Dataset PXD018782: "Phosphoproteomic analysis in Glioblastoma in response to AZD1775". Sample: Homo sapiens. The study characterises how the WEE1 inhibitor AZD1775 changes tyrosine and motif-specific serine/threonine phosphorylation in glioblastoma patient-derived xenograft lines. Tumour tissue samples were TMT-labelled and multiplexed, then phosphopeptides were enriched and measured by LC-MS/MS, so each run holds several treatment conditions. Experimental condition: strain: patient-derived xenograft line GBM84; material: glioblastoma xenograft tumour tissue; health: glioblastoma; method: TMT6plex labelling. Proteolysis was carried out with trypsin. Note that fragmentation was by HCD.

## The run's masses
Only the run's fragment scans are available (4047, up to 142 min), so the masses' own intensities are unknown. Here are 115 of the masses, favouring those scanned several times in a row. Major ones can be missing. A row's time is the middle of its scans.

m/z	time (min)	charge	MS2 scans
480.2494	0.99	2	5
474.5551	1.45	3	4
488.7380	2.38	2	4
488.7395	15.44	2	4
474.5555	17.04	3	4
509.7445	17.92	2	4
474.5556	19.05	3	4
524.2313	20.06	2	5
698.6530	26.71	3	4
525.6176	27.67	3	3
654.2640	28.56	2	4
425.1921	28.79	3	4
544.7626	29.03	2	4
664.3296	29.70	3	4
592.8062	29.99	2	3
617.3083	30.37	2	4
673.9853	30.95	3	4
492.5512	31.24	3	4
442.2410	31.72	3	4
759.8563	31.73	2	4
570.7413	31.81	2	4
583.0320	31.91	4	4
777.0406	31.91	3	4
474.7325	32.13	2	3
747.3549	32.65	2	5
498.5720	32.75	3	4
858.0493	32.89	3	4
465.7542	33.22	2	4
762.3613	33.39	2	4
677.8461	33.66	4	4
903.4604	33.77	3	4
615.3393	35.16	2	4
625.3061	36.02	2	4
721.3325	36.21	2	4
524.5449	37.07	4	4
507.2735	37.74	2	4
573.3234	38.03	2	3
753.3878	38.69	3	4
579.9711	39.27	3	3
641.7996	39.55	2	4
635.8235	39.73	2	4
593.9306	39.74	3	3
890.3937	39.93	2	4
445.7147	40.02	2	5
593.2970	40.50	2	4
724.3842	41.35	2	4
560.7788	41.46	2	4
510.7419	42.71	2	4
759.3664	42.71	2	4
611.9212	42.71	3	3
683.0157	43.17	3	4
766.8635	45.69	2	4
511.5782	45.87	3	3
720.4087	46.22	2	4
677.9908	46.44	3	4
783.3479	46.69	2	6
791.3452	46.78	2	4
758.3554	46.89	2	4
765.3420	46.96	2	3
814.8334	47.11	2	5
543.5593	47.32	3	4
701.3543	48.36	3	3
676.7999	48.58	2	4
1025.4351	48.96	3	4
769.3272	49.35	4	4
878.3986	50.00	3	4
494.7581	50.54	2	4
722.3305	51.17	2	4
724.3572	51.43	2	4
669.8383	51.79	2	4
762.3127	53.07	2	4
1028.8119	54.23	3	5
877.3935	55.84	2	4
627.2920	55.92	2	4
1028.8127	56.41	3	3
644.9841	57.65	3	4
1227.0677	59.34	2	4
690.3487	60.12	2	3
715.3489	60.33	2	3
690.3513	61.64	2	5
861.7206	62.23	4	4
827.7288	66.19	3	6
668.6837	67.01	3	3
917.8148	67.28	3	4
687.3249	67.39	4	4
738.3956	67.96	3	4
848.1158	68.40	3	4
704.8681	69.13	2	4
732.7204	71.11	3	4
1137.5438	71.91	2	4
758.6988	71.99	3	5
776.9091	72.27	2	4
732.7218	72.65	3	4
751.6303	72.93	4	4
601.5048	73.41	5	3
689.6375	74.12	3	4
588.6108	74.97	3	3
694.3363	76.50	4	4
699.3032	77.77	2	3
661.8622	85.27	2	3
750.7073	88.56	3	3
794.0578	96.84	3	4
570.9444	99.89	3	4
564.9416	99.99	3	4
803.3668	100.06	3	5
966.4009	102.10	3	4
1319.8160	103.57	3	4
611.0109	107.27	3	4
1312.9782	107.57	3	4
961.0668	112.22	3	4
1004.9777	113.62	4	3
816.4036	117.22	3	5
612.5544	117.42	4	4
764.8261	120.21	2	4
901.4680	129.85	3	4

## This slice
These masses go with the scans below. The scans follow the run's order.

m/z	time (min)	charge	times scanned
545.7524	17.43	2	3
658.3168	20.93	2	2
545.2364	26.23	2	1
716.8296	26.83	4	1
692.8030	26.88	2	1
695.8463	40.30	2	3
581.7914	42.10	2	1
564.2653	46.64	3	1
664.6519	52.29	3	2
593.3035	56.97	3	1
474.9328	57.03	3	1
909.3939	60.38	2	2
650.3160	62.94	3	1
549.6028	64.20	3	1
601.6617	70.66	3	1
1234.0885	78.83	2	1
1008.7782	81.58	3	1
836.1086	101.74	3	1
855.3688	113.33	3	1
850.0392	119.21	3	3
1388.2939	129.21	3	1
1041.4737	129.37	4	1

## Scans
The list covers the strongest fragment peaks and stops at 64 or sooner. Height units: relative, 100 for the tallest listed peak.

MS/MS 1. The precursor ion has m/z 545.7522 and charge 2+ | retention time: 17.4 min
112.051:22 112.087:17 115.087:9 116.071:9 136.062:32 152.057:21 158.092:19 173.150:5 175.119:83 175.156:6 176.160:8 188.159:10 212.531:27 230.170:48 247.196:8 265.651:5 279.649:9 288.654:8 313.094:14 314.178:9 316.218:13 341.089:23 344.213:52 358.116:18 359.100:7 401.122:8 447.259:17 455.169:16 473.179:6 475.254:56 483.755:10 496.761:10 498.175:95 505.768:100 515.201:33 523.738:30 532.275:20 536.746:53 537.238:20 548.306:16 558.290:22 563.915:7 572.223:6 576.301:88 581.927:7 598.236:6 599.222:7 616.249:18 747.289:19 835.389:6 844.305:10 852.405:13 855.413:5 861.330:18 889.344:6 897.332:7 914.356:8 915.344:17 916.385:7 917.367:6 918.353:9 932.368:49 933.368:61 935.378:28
First choice: not identified

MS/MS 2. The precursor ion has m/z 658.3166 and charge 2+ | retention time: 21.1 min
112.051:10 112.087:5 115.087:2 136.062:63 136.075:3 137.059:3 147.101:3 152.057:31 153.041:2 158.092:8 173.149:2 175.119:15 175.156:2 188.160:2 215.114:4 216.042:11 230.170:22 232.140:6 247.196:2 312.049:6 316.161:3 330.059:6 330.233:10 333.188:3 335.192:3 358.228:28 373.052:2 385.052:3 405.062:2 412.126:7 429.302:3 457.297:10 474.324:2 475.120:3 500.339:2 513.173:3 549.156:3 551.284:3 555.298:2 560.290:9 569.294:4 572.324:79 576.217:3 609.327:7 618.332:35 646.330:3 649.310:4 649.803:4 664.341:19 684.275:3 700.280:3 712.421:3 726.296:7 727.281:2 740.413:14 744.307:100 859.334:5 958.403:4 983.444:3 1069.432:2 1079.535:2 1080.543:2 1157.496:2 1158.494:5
First choice: (+229.16)-QVDPAY(+79.97)TGR
Chance of being right: 99%
Assigned peaks: 175.119 -> y1, 232.140 -> y2, 333.188 -> y3, 576.217 -> y4, 744.307 -> y6, 859.334 -> y7, 958.403 -> y8, 358.228 -> b1, 457.297 -> b2, 572.324 -> b3, 740.413 -> b5, 983.444 -> b6, 158.092 -> y1-NH3, 215.114 -> y2-NH3, 316.161 -> y3-NH3, 726.296 -> y6-H2O, 727.281 -> y6-NH3, 555.298 -> b3-NH3, 330.233 -> a1, 429.302 -> a2, 712.421 -> a5, 609.327 -> precursor-H3PO4(2+), 649.310 -> precursor-H2O(2+), 649.803 -> precursor-NH3(2+), 412.126 -> internal-PAY(+79.97), 513.173 -> internal-PAY(+79.97)T, 112.087 -> immonium R-NH3, 136.075 -> immonium Y, 216.042 -> immonium Y(ph), 230.170 -> tag ion

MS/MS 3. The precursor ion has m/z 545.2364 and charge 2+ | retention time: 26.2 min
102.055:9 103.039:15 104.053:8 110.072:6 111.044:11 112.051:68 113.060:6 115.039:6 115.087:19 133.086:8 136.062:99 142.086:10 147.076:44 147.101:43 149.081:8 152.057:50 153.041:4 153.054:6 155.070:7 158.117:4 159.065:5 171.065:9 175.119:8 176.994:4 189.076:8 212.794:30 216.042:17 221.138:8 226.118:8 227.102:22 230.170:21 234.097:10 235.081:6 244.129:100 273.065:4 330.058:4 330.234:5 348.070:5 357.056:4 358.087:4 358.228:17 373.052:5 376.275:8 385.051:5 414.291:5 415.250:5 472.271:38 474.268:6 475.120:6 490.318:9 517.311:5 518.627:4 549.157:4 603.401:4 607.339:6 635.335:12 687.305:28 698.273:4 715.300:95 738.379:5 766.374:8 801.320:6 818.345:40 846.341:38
First choice: (+229.16)-QGGY(+79.97)MPQ
Chance of being right: 99%
Assigned peaks: 147.076 -> y1, 244.129 -> y2, 358.228 -> b1, 415.250 -> b2, 472.271 -> b3, 715.300 -> b4, 846.341 -> b5, 226.118 -> y2-H2O, 227.102 -> y2-NH3, 698.273 -> b4-NH3, 330.234 -> a1, 687.305 -> a4, 818.345 -> a5, 104.053 -> immonium M, 216.042 -> immonium Y(ph), 230.170 -> tag ion

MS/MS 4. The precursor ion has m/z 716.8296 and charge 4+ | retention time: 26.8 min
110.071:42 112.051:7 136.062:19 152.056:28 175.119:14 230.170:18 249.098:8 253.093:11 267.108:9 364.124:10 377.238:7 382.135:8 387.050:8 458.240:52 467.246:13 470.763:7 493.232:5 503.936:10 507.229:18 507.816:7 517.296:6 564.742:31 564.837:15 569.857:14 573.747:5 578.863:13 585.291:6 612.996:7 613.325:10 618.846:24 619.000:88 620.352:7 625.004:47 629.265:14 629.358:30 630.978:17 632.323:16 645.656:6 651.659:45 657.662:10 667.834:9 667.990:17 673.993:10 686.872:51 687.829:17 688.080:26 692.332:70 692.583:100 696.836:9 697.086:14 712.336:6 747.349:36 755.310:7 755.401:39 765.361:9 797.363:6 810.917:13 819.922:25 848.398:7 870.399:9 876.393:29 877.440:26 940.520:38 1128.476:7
First choice: (+229.16)-FAS(+79.97)DDEHDEHDENGATGPVK(+229.16)R
Chance of being right: 99%
Assigned peaks: 175.119 -> y1, 507.816 -> y8(2+), 564.837 -> y9(2+), 629.358 -> y10(2+), 686.872 -> y11(2+), 755.401 -> y12(2+), 503.936 -> y12(3+), 819.922 -> y13(2+), 877.440 -> y14(2+), 585.291 -> y14(3+), 630.978 -> y15(3+), 673.993 -> y16(3+), 712.336 -> y17(3+), 377.238 -> b1, 620.352 -> y10-H2O(2+), 810.917 -> y13-H2O(2+), 517.296 -> b3-H3PO4, 632.323 -> b4-H3PO4, 747.349 -> b5-H3PO4, 876.393 -> b6-H3PO4, 507.229 -> b7-H3PO4(2+), 1128.476 -> b8-H3PO4, 564.742 -> b8-H3PO4(2+), 629.265 -> b9-H3PO4(2+), 755.310 -> b11-H3PO4(2+), 692.332 -> precursor-H3PO4(4+), 249.098 -> internal-EH-H2O, 253.093 -> internal-HD, 267.108 -> internal-EH, 364.124 -> internal-DEH-H2O, 382.135 -> internal-DEH, 110.071 -> immonium H, 230.170 -> tag ion, 692.583 -> precursor-H3PO4(4+) isotope

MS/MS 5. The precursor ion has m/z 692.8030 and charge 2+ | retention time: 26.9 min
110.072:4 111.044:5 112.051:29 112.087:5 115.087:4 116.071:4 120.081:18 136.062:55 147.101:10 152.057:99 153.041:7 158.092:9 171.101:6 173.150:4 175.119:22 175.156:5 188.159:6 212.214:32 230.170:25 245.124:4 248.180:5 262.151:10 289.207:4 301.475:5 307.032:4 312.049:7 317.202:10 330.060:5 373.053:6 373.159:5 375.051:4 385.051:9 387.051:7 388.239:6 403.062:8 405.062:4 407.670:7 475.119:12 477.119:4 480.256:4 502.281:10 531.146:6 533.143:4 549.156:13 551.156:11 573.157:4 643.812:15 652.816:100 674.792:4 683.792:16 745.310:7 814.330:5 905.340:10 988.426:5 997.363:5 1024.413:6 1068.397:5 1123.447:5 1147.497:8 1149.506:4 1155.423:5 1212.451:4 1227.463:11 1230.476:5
First choice: (+229.16)-SANY(+79.97)C(+57.02)FASR
Chance of being right: 99%
Assigned peaks: 175.119 -> y1, 262.151 -> y2, 480.256 -> y4, 997.363 -> y7, 1068.397 -> y8, 317.202 -> b1, 388.239 -> b2, 502.281 -> b3, 745.310 -> b4, 905.340 -> b5, 1123.447 -> b7, 158.092 -> y1-NH3, 245.124 -> y2-NH3, 289.207 -> a1, 643.812 -> precursor-H3PO4(2+), 683.792 -> precursor-H2O(2+), 112.087 -> immonium R-NH3, 120.081 -> immonium F, 230.170 -> tag ion

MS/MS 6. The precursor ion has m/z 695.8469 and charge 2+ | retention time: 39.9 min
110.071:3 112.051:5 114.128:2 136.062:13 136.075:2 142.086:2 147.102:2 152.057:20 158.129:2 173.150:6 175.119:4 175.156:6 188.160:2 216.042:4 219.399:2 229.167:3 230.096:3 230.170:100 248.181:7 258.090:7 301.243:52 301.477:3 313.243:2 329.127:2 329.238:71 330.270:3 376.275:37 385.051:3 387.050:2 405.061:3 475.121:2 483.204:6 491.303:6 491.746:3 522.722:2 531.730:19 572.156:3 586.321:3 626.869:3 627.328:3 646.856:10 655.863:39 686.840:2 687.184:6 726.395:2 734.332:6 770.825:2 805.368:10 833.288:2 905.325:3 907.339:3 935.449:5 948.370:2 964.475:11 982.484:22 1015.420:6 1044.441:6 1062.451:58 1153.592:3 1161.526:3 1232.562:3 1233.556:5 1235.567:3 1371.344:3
First choice: (+229.16)-VPC(+57.02)AY(+79.97)DK(+229.16)
Chance of being right: 99%
Assigned peaks: 376.275 -> y1, 491.303 -> y2, 734.332 -> y3, 805.368 -> y4, 483.204 -> y5(2+), 1062.451 -> y6, 531.730 -> y6(2+), 329.238 -> b1, 586.321 -> b3, 1015.420 -> b6, 948.370 -> y5-NH3, 1044.441 -> y6-H2O, 522.722 -> y6-H2O(2+), 301.243 -> a1, 646.856 -> precursor-H3PO4(2+), 686.840 -> precursor-H2O(2+), 230.096 -> internal-PC(+57.02)-CO, 258.090 -> internal-PC(+57.02), 329.127 -> internal-PC(+57.02)A, 572.156 -> internal-PC(+57.02)AY(+79.97), 687.184 -> internal-PC(+57.02)AY(+79.97)D, 136.075 -> immonium Y, 216.042 -> immonium Y(ph), 230.170 -> tag ion

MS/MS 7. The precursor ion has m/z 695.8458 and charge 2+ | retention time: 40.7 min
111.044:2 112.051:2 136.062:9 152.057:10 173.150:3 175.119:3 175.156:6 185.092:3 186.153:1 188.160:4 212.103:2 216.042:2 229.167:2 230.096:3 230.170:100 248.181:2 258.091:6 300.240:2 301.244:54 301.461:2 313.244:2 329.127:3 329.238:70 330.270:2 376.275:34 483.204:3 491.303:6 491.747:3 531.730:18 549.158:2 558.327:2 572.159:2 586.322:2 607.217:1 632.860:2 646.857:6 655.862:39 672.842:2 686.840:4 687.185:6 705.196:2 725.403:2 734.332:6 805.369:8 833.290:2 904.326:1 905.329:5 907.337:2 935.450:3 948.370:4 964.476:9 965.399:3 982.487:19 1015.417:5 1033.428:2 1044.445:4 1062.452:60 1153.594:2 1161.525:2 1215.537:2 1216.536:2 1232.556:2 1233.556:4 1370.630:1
Same precursor as scan 6. Shared peaks include scan 6's b6, y1, y2, y3, y4, y5(2+), y6 and y6(2+).
First choice: (+229.16)-VPC(+57.02)AY(+79.97)DK(+229.16)
Chance of being right: 99%
Assigned peaks: 376.275 -> y1, 491.303 -> y2, 734.332 -> y3, 805.369 -> y4, 965.399 -> y5, 483.204 -> y5(2+), 1062.452 -> y6, 531.730 -> y6(2+), 329.238 -> b1, 586.322 -> b3, 1015.417 -> b6, 948.370 -> y5-NH3, 1044.445 -> y6-H2O, 301.244 -> a1, 558.327 -> a3, 646.857 -> precursor-H3PO4(2+), 686.840 -> precursor-H2O(2+), 230.096 -> internal-PC(+57.02)-CO, 258.091 -> internal-PC(+57.02), 329.127 -> internal-PC(+57.02)A, 572.159 -> internal-PC(+57.02)AY(+79.97), 687.185 -> internal-PC(+57.02)AY(+79.97)D, 216.042 -> immonium Y(ph), 230.170 -> tag ion

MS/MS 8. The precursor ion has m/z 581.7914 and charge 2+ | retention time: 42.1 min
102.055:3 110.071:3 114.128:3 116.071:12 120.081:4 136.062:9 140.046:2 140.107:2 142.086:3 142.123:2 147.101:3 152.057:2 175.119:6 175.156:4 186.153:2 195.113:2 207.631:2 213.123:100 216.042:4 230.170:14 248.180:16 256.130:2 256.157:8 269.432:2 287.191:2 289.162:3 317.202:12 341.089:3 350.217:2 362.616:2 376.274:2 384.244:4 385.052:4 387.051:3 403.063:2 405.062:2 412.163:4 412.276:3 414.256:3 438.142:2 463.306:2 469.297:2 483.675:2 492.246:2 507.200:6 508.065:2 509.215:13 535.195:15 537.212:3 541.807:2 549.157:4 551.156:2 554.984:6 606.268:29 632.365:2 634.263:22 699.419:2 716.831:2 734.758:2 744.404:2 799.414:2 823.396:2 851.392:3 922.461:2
First choice: (+229.16)-SPPPY(+79.97)VPP
Chance of being right: 98%
Assigned peaks: 116.071 -> y1, 213.123 -> y2, 317.202 -> b1, 414.256 -> b2, 851.392 -> b5, 195.113 -> y2-H2O, 537.212 -> y4-H2O, 823.396 -> a5, 438.142 -> internal-PPY(+79.97), 535.195 -> internal-PPPY(+79.97), 634.263 -> internal-PPPY(+79.97)V, 216.042 -> immonium Y(ph), 230.170 -> tag ion

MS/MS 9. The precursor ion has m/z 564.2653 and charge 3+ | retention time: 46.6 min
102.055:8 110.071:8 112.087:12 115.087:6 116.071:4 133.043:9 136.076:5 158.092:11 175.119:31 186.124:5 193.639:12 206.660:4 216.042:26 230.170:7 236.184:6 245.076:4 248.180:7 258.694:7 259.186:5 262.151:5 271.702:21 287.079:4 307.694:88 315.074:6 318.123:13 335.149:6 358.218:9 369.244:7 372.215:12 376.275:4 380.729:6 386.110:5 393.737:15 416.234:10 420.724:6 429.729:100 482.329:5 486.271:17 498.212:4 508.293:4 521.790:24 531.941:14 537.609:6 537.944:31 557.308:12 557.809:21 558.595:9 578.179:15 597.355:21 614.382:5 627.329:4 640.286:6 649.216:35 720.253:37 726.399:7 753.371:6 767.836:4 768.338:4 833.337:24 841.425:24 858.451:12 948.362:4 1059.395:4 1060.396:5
First choice: (+229.16)-RLDEDLAAY(+79.97)C(+57.02)R
Chance of being right: 99%
Assigned peaks: 175.119 -> y1, 335.149 -> y2, 578.179 -> y3, 649.216 -> y4, 720.253 -> y5, 833.337 -> y6, 948.362 -> y7, 193.639 -> b1(2+), 614.382 -> b3, 307.694 -> b3(2+), 372.215 -> b4(2+), 858.451 -> b5, 429.729 -> b5(2+), 486.271 -> b6(2+), 521.790 -> b7(2+), 557.308 -> b8(2+), 158.092 -> y1-NH3, 318.123 -> y2-NH3, 1059.395 -> y8-H2O, 482.329 -> b2-NH3, 597.355 -> b3-NH3, 726.399 -> b4-NH3, 841.425 -> b5-NH3, 420.724 -> b5-H2O(2+), 558.595 -> precursor-NH3(3+), 245.076 -> internal-DE, 287.079 -> internal-AY(+79.97)-CO, 315.074 -> internal-AY(+79.97), 386.110 -> internal-AAY(+79.97), 102.055 -> immonium E, 112.087 -> immonium R-NH3, 133.043 -> immonium C(cam), 136.076 -> immonium Y, 216.042 -> immonium Y(ph), 230.170 -> tag ion, 1060.396 -> y8-H2O isotope

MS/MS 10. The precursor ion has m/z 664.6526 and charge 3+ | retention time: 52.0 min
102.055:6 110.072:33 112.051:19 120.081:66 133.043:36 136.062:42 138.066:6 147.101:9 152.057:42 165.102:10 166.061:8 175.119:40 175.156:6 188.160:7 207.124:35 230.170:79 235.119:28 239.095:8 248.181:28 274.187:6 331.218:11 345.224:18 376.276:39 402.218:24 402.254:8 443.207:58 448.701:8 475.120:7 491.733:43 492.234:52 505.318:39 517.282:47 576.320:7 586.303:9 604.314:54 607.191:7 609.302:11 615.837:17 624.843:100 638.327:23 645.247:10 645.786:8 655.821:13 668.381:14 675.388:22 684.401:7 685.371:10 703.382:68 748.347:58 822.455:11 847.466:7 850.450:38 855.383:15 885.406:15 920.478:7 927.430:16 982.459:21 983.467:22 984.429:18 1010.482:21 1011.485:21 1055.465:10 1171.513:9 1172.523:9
First choice: (+229.16)-TADSVFC(+57.02)PHY(+79.97)EK(+229.16)
Chance of being right: 99%
Assigned peaks: 376.276 -> y1, 505.318 -> y2, 748.347 -> y3, 885.406 -> y4, 443.207 -> y4(2+), 982.459 -> y5, 491.733 -> y5(2+), 331.218 -> b1, 402.254 -> b2, 517.282 -> b3, 604.314 -> b4, 703.382 -> b5, 850.450 -> b6, 1010.482 -> b7, 586.303 -> b4-H2O, 685.371 -> b5-H2O, 576.320 -> a4, 675.388 -> a5, 822.455 -> a6, 207.124 -> internal-PH-CO, 235.119 -> internal-PH, 607.191 -> internal-PHY(+79.97)E, 102.055 -> immonium E, 110.072 -> immonium H, 120.081 -> immonium F, 133.043 -> immonium C(cam), 230.170 -> tag ion, 492.234 -> y5(2+) isotope, 983.467 -> y5 isotope, 1011.485 -> b7 isotope

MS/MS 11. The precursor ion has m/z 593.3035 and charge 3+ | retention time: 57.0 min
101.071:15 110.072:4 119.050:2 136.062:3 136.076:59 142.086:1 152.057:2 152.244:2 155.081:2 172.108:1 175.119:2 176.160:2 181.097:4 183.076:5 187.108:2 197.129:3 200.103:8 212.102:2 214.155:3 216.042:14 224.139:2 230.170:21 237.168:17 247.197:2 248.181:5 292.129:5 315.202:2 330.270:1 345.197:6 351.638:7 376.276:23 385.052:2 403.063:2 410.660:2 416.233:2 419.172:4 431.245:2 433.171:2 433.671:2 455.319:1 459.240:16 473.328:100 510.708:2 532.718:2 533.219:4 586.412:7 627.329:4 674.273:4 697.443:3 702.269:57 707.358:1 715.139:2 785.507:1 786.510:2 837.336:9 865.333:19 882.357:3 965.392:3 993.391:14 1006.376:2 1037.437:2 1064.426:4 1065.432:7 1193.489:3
First choice: (+229.16)-DNY(+79.97)YQAQLPK(+229.16)
Chance of being right: 99%
Assigned peaks: 376.276 -> y1, 473.328 -> y2, 237.168 -> y2(2+), 586.412 -> y3, 785.507 -> y5, 345.197 -> b1, 459.240 -> b2, 702.269 -> b3, 865.333 -> b4, 993.391 -> b5, 1064.426 -> b6, 455.319 -> y2-H2O, 697.443 -> y4-NH3, 431.245 -> a2, 674.273 -> a3, 837.336 -> a4, 965.392 -> a5, 172.108 -> internal-QA-CO, 200.103 -> internal-QA, 292.129 -> internal-YQ, 101.071 -> immonium Q, 136.076 -> immonium Y, 216.042 -> immonium Y(ph), 230.170 -> tag ion

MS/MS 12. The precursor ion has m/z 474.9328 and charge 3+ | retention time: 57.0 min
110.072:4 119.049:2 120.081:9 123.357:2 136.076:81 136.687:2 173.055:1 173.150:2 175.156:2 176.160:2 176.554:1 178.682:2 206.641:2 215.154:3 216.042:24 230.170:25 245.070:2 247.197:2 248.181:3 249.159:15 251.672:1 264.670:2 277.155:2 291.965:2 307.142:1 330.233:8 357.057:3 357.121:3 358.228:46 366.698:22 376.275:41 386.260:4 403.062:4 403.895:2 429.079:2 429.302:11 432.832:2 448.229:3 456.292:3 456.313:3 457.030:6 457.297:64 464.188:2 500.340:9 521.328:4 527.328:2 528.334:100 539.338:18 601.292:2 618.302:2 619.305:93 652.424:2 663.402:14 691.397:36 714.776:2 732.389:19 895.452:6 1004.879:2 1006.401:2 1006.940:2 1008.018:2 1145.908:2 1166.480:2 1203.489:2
First choice: (+229.16)-QVAYIY(+79.97)K(+229.16)
Chance of being right: 99%
Assigned peaks: 376.275 -> y1, 619.305 -> y2, 732.389 -> y3, 366.698 -> y3(2+), 895.452 -> y4, 448.229 -> y4(2+), 358.228 -> b1, 457.297 -> b2, 528.334 -> b3, 691.397 -> b4, 601.292 -> y2-H2O, 330.233 -> a1, 429.302 -> a2, 500.340 -> a3, 663.402 -> a4, 249.159 -> internal-YI-CO, 277.155 -> internal-YI, 357.121 -> internal-IY(+79.97), 136.076 -> immonium Y, 216.042 -> immonium Y(ph), 230.170 -> tag ion

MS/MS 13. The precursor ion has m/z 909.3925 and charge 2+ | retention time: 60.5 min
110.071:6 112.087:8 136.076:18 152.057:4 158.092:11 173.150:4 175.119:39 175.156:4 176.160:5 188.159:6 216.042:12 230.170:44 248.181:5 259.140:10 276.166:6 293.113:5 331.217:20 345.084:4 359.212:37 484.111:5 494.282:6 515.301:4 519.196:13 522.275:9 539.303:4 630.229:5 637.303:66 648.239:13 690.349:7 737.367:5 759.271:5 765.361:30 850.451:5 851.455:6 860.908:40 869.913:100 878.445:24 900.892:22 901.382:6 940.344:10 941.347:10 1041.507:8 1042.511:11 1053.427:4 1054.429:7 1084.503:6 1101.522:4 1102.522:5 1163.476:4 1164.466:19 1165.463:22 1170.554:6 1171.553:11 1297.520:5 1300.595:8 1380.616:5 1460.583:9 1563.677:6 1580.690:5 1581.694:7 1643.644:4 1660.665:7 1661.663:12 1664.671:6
First choice: (+229.16)-EYDQLYEEY(+79.97)TR
Chance of being right: 99%
Assigned peaks: 175.119 -> y1, 276.166 -> y2, 519.196 -> y3, 648.239 -> y4, 940.344 -> y6, 1053.427 -> y7, 359.212 -> b1, 522.275 -> b2, 637.303 -> b3, 765.361 -> b4, 878.445 -> b5, 1041.507 -> b6, 1170.554 -> b7, 158.092 -> y1-NH3, 259.140 -> y2-NH3, 630.229 -> y4-H2O, 759.271 -> y5-H2O, 1163.476 -> y8-H2O, 1164.466 -> y8-NH3, 331.217 -> a1, 494.282 -> a2, 737.367 -> a4, 850.451 -> a5, 293.113 -> internal-YE, 345.084 -> internal-Y(+79.97)T, 112.087 -> immonium R-NH3, 136.076 -> immonium Y, 216.042 -> immonium Y(ph), 230.170 -> tag ion, 941.347 -> y6 isotope, 1165.463 -> y8-NH3 isotope

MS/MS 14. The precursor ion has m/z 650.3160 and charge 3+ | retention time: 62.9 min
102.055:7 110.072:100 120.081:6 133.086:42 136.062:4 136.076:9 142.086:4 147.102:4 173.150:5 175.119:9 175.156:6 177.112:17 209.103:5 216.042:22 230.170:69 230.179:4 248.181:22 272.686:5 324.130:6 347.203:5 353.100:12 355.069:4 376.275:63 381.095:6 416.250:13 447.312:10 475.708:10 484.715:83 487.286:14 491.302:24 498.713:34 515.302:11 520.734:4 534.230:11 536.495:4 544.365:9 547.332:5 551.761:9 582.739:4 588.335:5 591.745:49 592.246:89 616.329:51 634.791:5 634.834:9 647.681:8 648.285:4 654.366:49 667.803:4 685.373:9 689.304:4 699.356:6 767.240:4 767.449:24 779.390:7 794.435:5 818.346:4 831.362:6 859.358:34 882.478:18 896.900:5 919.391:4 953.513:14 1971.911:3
First choice: (+229.16)-WAEY(+79.97)HADIYDK(+229.16)
Chance of being right: 99%
Assigned peaks: 376.275 -> y1, 491.302 -> y2, 654.366 -> y3, 767.449 -> y4, 882.478 -> y5, 953.513 -> y6, 416.250 -> b1, 487.286 -> b2, 616.329 -> b3, 859.358 -> b4, 498.713 -> b5(2+), 534.230 -> b6(2+), 591.745 -> b7(2+), 648.285 -> b8(2+), 582.739 -> b7-H2O(2+), 588.335 -> a3, 831.362 -> a4, 209.103 -> internal-HA, 324.130 -> internal-HAD, 353.100 -> internal-Y(+79.97)H-CO, 381.095 -> internal-Y(+79.97)H, 102.055 -> immonium E, 110.072 -> immonium H, 136.076 -> immonium Y, 216.042 -> immonium Y(ph), 230.170 -> tag ion

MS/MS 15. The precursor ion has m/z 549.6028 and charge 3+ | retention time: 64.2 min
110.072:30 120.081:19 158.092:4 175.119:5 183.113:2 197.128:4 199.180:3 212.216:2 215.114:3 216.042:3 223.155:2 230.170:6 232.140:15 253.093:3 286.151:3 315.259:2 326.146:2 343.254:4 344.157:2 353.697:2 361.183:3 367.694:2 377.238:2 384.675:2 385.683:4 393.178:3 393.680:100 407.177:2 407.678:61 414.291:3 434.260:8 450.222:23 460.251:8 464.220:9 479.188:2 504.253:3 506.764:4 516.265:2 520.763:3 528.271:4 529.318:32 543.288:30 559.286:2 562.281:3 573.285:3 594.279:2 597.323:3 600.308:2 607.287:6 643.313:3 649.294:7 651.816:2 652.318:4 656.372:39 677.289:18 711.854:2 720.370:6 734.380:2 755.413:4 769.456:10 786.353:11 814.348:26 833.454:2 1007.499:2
First choice: (+229.16)-FGY(+79.97)HIIM(+15.99)VEGR
Chance of being right: 99%
Assigned peaks: 175.119 -> y1, 232.140 -> y2, 361.183 -> y3, 460.251 -> y4, 607.287 -> y5, 720.370 -> y6, 833.454 -> y7, 377.238 -> b1, 434.260 -> b2, 677.289 -> b3, 814.348 -> b4, 407.678 -> b4(2+), 464.220 -> b5(2+), 520.763 -> b6(2+), 594.279 -> b7(2+), 158.092 -> y1-NH3, 215.114 -> y2-NH3, 344.157 -> y3-NH3, 543.288 -> y5-CH4SO, 656.372 -> y6-CH4SO, 769.456 -> y7-CH4SO, 649.294 -> a3, 786.353 -> a4, 528.271 -> precursor-CH4SO(3+), 110.072 -> immonium H, 120.081 -> immonium F, 216.042 -> immonium Y(ph), 230.170 -> tag ion

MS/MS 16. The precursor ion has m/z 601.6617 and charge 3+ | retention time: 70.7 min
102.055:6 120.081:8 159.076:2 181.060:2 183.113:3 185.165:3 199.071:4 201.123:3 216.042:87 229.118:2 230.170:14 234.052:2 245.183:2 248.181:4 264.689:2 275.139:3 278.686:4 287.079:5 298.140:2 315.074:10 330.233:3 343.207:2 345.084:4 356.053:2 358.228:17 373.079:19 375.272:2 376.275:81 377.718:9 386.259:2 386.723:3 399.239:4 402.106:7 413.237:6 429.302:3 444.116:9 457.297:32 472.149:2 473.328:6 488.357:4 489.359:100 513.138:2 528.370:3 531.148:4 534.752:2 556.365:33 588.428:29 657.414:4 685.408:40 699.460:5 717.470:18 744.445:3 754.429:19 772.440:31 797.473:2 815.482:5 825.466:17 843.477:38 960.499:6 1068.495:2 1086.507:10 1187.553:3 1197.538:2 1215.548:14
First choice: (+229.16)-QVVESAY(+79.97)EVIK(+229.16)
Chance of being right: 99%
Assigned peaks: 376.275 -> y1, 489.359 -> y2, 245.183 -> y2(2+), 588.428 -> y3, 717.470 -> y4, 960.499 -> y5, 358.228 -> b1, 457.297 -> b2, 556.365 -> b3, 685.408 -> b4, 772.440 -> b5, 843.477 -> b6, 1086.507 -> b7, 1215.548 -> b8, 699.460 -> y4-H2O, 754.429 -> b5-H2O, 825.466 -> b6-H2O, 1068.495 -> b7-H2O, 1197.538 -> b8-H2O, 330.233 -> a1, 429.302 -> a2, 528.370 -> a3, 657.414 -> a4, 744.445 -> a5, 815.482 -> a6, 1187.553 -> a8, 159.076 -> internal-SA, 201.123 -> internal-VE-CO, 229.118 -> internal-VE, 287.079 -> internal-AY(+79.97)-CO, 315.074 -> internal-AY(+79.97), 345.084 -> internal-Y(+79.97)E-CO, 373.079 -> internal-Y(+79.97)E, 402.106 -> internal-SAY(+79.97), 444.116 -> internal-AY(+79.97)E, 472.149 -> internal-Y(+79.97)EV, 531.148 -> internal-ESAY(+79.97), 102.055 -> immonium E, 216.042 -> immonium Y(ph), 230.170 -> tag ion

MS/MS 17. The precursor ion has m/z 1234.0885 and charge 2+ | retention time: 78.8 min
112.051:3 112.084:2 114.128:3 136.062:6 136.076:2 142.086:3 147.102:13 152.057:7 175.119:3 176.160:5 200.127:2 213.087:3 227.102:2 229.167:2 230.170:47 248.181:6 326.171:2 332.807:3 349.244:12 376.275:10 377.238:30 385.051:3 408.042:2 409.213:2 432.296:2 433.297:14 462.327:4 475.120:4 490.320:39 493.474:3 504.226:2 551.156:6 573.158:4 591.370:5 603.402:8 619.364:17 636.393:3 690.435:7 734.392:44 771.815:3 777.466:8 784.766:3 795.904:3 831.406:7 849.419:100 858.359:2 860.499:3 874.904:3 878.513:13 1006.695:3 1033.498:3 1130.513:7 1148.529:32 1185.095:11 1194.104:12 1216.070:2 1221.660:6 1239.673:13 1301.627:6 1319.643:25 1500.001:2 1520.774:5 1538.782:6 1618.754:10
First choice: (+229.16)-FLEDDPSDPT(+79.97)YTSSLGGK(+229.16)
Chance of being right: 80%
Close rivals: (+229.16)-FLEDDPSDPTY(+79.97)TSSLGGK(+229.16) (confidence 10%); (+229.16)-FLEDDPSDPTYT(+79.97)SSLGGK(+229.16) (confidence 10%)
Localization is not certain.
Assigned peaks (best match): 376.275 -> y1, 433.297 -> y2, 603.402 -> y4, 690.435 -> y5, 777.466 -> y6, 878.513 -> y7, 1319.643 -> y10, 1618.754 -> y13, 377.238 -> b1, 490.320 -> b2, 619.364 -> b3, 734.392 -> b4, 849.419 -> b5, 1033.498 -> b7, 1148.529 -> b8, 860.499 -> y7-H2O, 1221.660 -> y10-H3PO4, 1301.627 -> y10-H2O, 1520.774 -> y13-H3PO4, 831.406 -> b5-H2O, 1130.513 -> b8-H2O, 349.244 -> a1, 462.327 -> a2, 591.370 -> a3, 1185.095 -> precursor-H3PO4(2+), 213.087 -> internal-DP, 136.076 -> immonium Y, 230.170 -> tag ion

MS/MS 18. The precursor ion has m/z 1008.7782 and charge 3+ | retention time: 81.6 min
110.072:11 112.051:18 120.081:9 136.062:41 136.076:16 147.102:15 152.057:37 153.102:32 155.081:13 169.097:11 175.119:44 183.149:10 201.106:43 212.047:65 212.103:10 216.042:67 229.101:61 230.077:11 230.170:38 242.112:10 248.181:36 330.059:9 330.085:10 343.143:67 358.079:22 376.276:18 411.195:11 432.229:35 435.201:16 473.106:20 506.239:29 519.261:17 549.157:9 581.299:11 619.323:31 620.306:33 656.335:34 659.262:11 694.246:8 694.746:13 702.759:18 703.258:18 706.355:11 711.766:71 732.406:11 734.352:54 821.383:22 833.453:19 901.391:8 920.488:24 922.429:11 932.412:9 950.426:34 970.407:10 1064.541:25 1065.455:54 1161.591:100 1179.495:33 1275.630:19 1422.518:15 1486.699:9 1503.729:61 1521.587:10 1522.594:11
First choice: (+229.16)-SDSTNSEDNY(+79.97)VPMNPGSSTLLAMER
Chance of being right: 99%
Assigned peaks: 175.119 -> y1, 435.201 -> y3, 506.239 -> y4, 619.323 -> y5, 732.406 -> y6, 833.453 -> y7, 920.488 -> y8, 1064.541 -> y10, 1161.591 -> y11, 581.299 -> y11(2+), 1275.630 -> y12, 1503.729 -> y14, 432.229 -> b2, 519.261 -> b3, 620.306 -> b4, 734.352 -> b5, 821.383 -> b6, 950.426 -> b7, 1065.455 -> b8, 1179.495 -> b9, 1422.518 -> b10, 1521.587 -> b11, 1486.699 -> y14-NH3, 932.412 -> b7-H2O, 706.355 -> a5, 922.429 -> a7, 155.081 -> internal-PG, 201.106 -> internal-PM-CO, 212.103 -> internal-NP, 229.101 -> internal-PM, 230.077 -> internal-DN, 242.112 -> internal-PGS, 330.085 -> internal-NY(+79.97)-CO, 343.143 -> internal-PMN, 358.079 -> internal-NY(+79.97), 473.106 -> internal-DNY(+79.97), 136.076 -> immonium Y, 216.042 -> immonium Y(ph), 230.170 -> tag ion, 1522.594 -> b11 isotope

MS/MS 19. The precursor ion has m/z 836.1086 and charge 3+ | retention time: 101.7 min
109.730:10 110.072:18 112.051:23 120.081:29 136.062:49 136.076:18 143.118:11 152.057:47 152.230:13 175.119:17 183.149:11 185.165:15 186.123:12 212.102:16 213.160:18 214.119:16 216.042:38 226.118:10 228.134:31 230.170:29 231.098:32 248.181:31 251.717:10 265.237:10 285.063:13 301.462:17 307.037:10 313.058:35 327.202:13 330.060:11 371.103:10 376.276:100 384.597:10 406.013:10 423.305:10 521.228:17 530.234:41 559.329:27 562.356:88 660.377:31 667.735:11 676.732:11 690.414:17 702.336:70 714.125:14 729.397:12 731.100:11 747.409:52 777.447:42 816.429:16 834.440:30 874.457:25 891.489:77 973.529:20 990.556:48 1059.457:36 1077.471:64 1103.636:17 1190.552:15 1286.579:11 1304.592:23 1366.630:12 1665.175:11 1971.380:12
First choice: (+229.16)-SLETSSY(+79.97)LNVLVNSQWK(+229.16)
Chance of being right: 99%
Assigned peaks: 376.276 -> y1, 562.356 -> y2, 690.414 -> y3, 777.447 -> y4, 891.489 -> y5, 990.556 -> y6, 1103.636 -> y7, 559.329 -> b3, 660.377 -> b4, 747.409 -> b5, 834.440 -> b6, 1077.471 -> b7, 1190.552 -> b8, 1304.592 -> b9, 874.457 -> y5-NH3, 973.529 -> y6-NH3, 729.397 -> b5-H2O, 816.429 -> b6-H2O, 1059.457 -> b7-H2O, 1286.579 -> b9-H2O, 185.165 -> internal-VL-CO, 186.123 -> internal-NV-CO, 213.160 -> internal-VL, 214.119 -> internal-NV, 228.134 -> internal-LN, 231.098 -> internal-ET, 327.202 -> internal-LNV, 136.076 -> immonium Y, 216.042 -> immonium Y(ph), 230.170 -> tag ion

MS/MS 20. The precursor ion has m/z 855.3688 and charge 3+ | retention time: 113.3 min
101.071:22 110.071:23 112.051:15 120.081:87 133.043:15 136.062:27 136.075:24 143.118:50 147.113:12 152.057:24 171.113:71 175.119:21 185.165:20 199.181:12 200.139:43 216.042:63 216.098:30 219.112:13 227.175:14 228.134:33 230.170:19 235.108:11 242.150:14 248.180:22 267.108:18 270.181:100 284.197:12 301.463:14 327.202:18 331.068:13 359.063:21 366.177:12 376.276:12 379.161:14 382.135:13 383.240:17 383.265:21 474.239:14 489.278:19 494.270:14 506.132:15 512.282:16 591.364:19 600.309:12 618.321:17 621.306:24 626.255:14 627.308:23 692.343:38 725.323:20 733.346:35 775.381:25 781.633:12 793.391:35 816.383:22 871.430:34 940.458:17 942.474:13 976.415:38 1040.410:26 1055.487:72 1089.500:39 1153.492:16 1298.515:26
First choice: (+229.16)-EDFATFDY(+79.97)ILC(+57.02)M(+15.99)DESNLR
Chance of being right: 99%
Assigned peaks: 175.119 -> y1, 489.278 -> y4, 618.321 -> y5, 733.346 -> y6, 1040.410 -> y8, 1153.492 -> y9, 474.239 -> b2, 621.306 -> b3, 692.343 -> b4, 793.391 -> b5, 940.458 -> b6, 1055.487 -> b7, 1298.515 -> b8, 600.309 -> y5-H2O, 816.383 -> y7-CH4SO, 976.415 -> y8-CH4SO, 1089.500 -> y9-CH4SO, 775.381 -> b5-H2O, 506.132 -> internal-FDY(+79.97), 120.081 -> immonium F, 133.043 -> immonium C(cam), 136.075 -> immonium Y, 216.042 -> immonium Y(ph), 230.170 -> tag ion

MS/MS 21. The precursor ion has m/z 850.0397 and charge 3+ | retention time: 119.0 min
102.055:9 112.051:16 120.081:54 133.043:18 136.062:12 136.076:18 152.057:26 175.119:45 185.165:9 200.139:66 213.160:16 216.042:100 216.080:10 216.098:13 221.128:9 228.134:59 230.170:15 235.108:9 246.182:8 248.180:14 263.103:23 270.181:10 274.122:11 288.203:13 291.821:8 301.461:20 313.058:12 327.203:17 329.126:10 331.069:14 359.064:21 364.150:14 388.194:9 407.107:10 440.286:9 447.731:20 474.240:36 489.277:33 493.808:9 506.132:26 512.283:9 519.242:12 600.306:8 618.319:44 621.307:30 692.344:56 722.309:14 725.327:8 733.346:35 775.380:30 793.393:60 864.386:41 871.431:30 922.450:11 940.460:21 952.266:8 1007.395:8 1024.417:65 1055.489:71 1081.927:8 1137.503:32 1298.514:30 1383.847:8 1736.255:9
Compared with scan 20, the neutral mass is about 15.99 Da lighter. Shared peaks include scan 20's b5, b6, b7, b8, y1, y4, y5 and y6. Shifted by that mass: that scan's y8 to 1024.417, y9 to 1137.503.
First choice: (+229.16)-EDFATFDY(+79.97)ILC(+57.02)MDESNLR
Chance of being right: 99%
Assigned peaks: 175.119 -> y1, 288.203 -> y2, 489.277 -> y4, 618.319 -> y5, 733.346 -> y6, 864.386 -> y7, 1024.417 -> y8, 1137.503 -> y9, 474.240 -> b2, 621.307 -> b3, 692.344 -> b4, 793.393 -> b5, 940.460 -> b6, 1055.489 -> b7, 1298.514 -> b8, 600.306 -> y5-H2O, 1007.395 -> y8-NH3, 775.380 -> b5-H2O, 922.450 -> b6-H2O, 200.139 -> internal-NL-CO, 228.134 -> internal-NL, 235.108 -> internal-DF-CO, 263.103 -> internal-DF, 274.122 -> internal-LC(+57.02), 331.069 -> internal-DY(+79.97)-CO, 359.064 -> internal-DY(+79.97), 364.150 -> internal-TFD, 407.107 -> internal-C(+57.02)MD, 506.132 -> internal-FDY(+79.97), 102.055 -> immonium E, 120.081 -> immonium F, 133.043 -> immonium C(cam), 136.076 -> immonium Y, 216.042 -> immonium Y(ph), 230.170 -> tag ion

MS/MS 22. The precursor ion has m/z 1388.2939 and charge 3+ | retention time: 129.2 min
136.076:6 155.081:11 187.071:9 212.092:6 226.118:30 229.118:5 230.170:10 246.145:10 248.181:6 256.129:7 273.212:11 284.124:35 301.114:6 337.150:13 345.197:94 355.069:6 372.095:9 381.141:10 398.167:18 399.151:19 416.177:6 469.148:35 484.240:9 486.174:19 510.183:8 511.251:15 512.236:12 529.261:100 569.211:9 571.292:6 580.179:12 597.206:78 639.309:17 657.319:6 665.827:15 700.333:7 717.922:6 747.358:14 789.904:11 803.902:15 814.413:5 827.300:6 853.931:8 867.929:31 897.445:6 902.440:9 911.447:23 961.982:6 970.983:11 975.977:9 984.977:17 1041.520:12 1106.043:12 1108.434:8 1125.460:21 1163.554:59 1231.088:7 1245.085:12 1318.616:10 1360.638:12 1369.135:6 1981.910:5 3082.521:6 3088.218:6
First choice: (+229.16)-DPEERPTFEYLQSFLEDYFTATEPQY(+79.97)QPGENL
Chance of being right: 99%
Assigned peaks: 246.145 -> y2, 529.261 -> y5, 657.319 -> y6, 1125.460 -> y9, 345.197 -> b1, 571.292 -> b3, 700.333 -> b4, 665.827 -> b9(2+), 747.358 -> b10(2+), 803.902 -> b11(2+), 867.929 -> b12(2+), 911.447 -> b13(2+), 984.977 -> b14(2+), 1041.520 -> b15(2+), 1106.043 -> b16(2+), 1163.554 -> b17(2+), 1245.085 -> b18(2+), 1318.616 -> b19(2+), 1369.135 -> b20(2+), 229.118 -> y2-NH3, 511.251 -> y5-H2O, 512.236 -> y5-NH3, 639.309 -> y6-H2O, 1108.434 -> y9-NH3, 902.440 -> b13-H2O(2+), 975.977 -> b14-H2O(2+), 1360.638 -> b20-NH3(2+), 155.081 -> internal-PG, 187.071 -> internal-GE, 226.118 -> internal-PQ, 284.124 -> internal-PGE, 301.114 -> internal-GEN, 372.095 -> internal-QY(+79.97), 398.167 -> internal-PGEN, 469.148 -> internal-PQY(+79.97), 597.206 -> internal-PQY(+79.97)Q, 136.076 -> immonium Y, 230.170 -> tag ion

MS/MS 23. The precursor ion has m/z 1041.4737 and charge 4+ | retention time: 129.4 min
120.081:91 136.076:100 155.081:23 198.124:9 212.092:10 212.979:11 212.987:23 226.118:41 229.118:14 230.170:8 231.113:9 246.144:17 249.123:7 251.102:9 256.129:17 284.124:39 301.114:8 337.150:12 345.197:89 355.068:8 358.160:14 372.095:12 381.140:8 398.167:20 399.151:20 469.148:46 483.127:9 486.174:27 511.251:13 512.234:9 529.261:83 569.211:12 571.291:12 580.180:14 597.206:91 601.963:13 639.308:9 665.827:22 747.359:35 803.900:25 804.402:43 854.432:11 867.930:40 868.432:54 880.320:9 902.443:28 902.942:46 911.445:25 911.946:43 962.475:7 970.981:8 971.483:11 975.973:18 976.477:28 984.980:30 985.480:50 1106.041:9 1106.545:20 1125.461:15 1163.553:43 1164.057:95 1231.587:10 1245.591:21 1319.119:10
Same neutral mass as scan 22, in a different charge state and at about the same time. Recurring here: scan 22's b12(2+), b13(2+), b14(2+), b16(2+), b17(2+), y2, y5 and y9.
First choice: (+229.16)-DPEERPTFEYLQSFLEDYFTATEPQY(+79.97)QPGENL
Chance of being right: 90%
Assigned peaks: 246.144 -> y2, 529.261 -> y5, 1125.461 -> y9, 345.197 -> b1, 571.291 -> b3, 665.827 -> b9(2+), 747.359 -> b10(2+), 803.900 -> b11(2+), 867.930 -> b12(2+), 911.445 -> b13(2+), 984.980 -> b14(2+), 1106.041 -> b16(2+), 1163.553 -> b17(2+), 229.118 -> y2-NH3, 358.160 -> y3-NH3, 511.251 -> y5-H2O, 512.234 -> y5-NH3, 639.308 -> y6-H2O, 902.443 -> b13-H2O(2+), 975.973 -> b14-H2O(2+), 155.081 -> internal-PG, 198.124 -> internal-PQ-CO, 226.118 -> internal-PQ, 231.113 -> internal-TF-H2O, 249.123 -> internal-TF, 284.124 -> internal-PGE, 301.114 -> internal-GEN, 372.095 -> internal-QY(+79.97), 398.167 -> internal-PGEN, 469.148 -> internal-PQY(+79.97), 597.206 -> internal-PQY(+79.97)Q, 120.081 -> immonium F, 136.076 -> immonium Y, 230.170 -> tag ion, 804.402 -> b11(2+) isotope, 868.432 -> b12(2+) isotope, 902.942 -> b13-H2O(2+) isotope, 911.946 -> b13(2+) isotope, 976.477 -> b14-H2O(2+) isotope, 985.480 -> b14(2+) isotope, 1106.545 -> b16(2+) isotope, 1164.057 -> b17(2+) isotope

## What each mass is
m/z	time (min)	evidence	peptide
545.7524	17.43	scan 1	unknown
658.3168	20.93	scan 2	(+229.16)-QVDPAY(+79.97)TGR
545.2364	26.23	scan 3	(+229.16)-QGGY(+79.97)MPQ
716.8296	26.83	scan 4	(+229.16)-FAS(+79.97)DDEHDEHDENGATGPVK(+229.16)R
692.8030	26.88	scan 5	(+229.16)-SANY(+79.97)C(+57.02)FASR
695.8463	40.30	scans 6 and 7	(+229.16)-VPC(+57.02)AY(+79.97)DK(+229.16)
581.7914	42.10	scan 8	(+229.16)-SPPPY(+79.97)VPP
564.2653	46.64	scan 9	(+229.16)-RLDEDLAAY(+79.97)C(+57.02)R
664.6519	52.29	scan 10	(+229.16)-TADSVFC(+57.02)PHY(+79.97)EK(+229.16)
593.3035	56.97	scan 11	(+229.16)-DNY(+79.97)YQAQLPK(+229.16)
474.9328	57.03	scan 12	(+229.16)-QVAYIY(+79.97)K(+229.16)
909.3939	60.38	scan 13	(+229.16)-EYDQLYEEY(+79.97)TR
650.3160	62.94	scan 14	(+229.16)-WAEY(+79.97)HADIYDK(+229.16)
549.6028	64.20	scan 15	(+229.16)-FGY(+79.97)HIIM(+15.99)VEGR
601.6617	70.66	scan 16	(+229.16)-QVVESAY(+79.97)EVIK(+229.16)
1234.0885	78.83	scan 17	(+229.16)-FLEDDPSDPT(+79.97)YTSSLGGK(+229.16) (site uncertain)
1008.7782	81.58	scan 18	(+229.16)-SDSTNSEDNY(+79.97)VPMNPGSSTLLAMER
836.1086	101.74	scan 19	(+229.16)-SLETSSY(+79.97)LNVLVNSQWK(+229.16)
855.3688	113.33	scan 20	(+229.16)-EDFATFDY(+79.97)ILC(+57.02)M(+15.99)DESNLR
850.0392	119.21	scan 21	(+229.16)-EDFATFDY(+79.97)ILC(+57.02)MDESNLR
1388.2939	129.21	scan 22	(+229.16)-DPEERPTFEYLQSFLEDYFTATEPQY(+79.97)QPGENL
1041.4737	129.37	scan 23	(+229.16)-DPEERPTFEYLQSFLEDYFTATEPQY(+79.97)QPGENL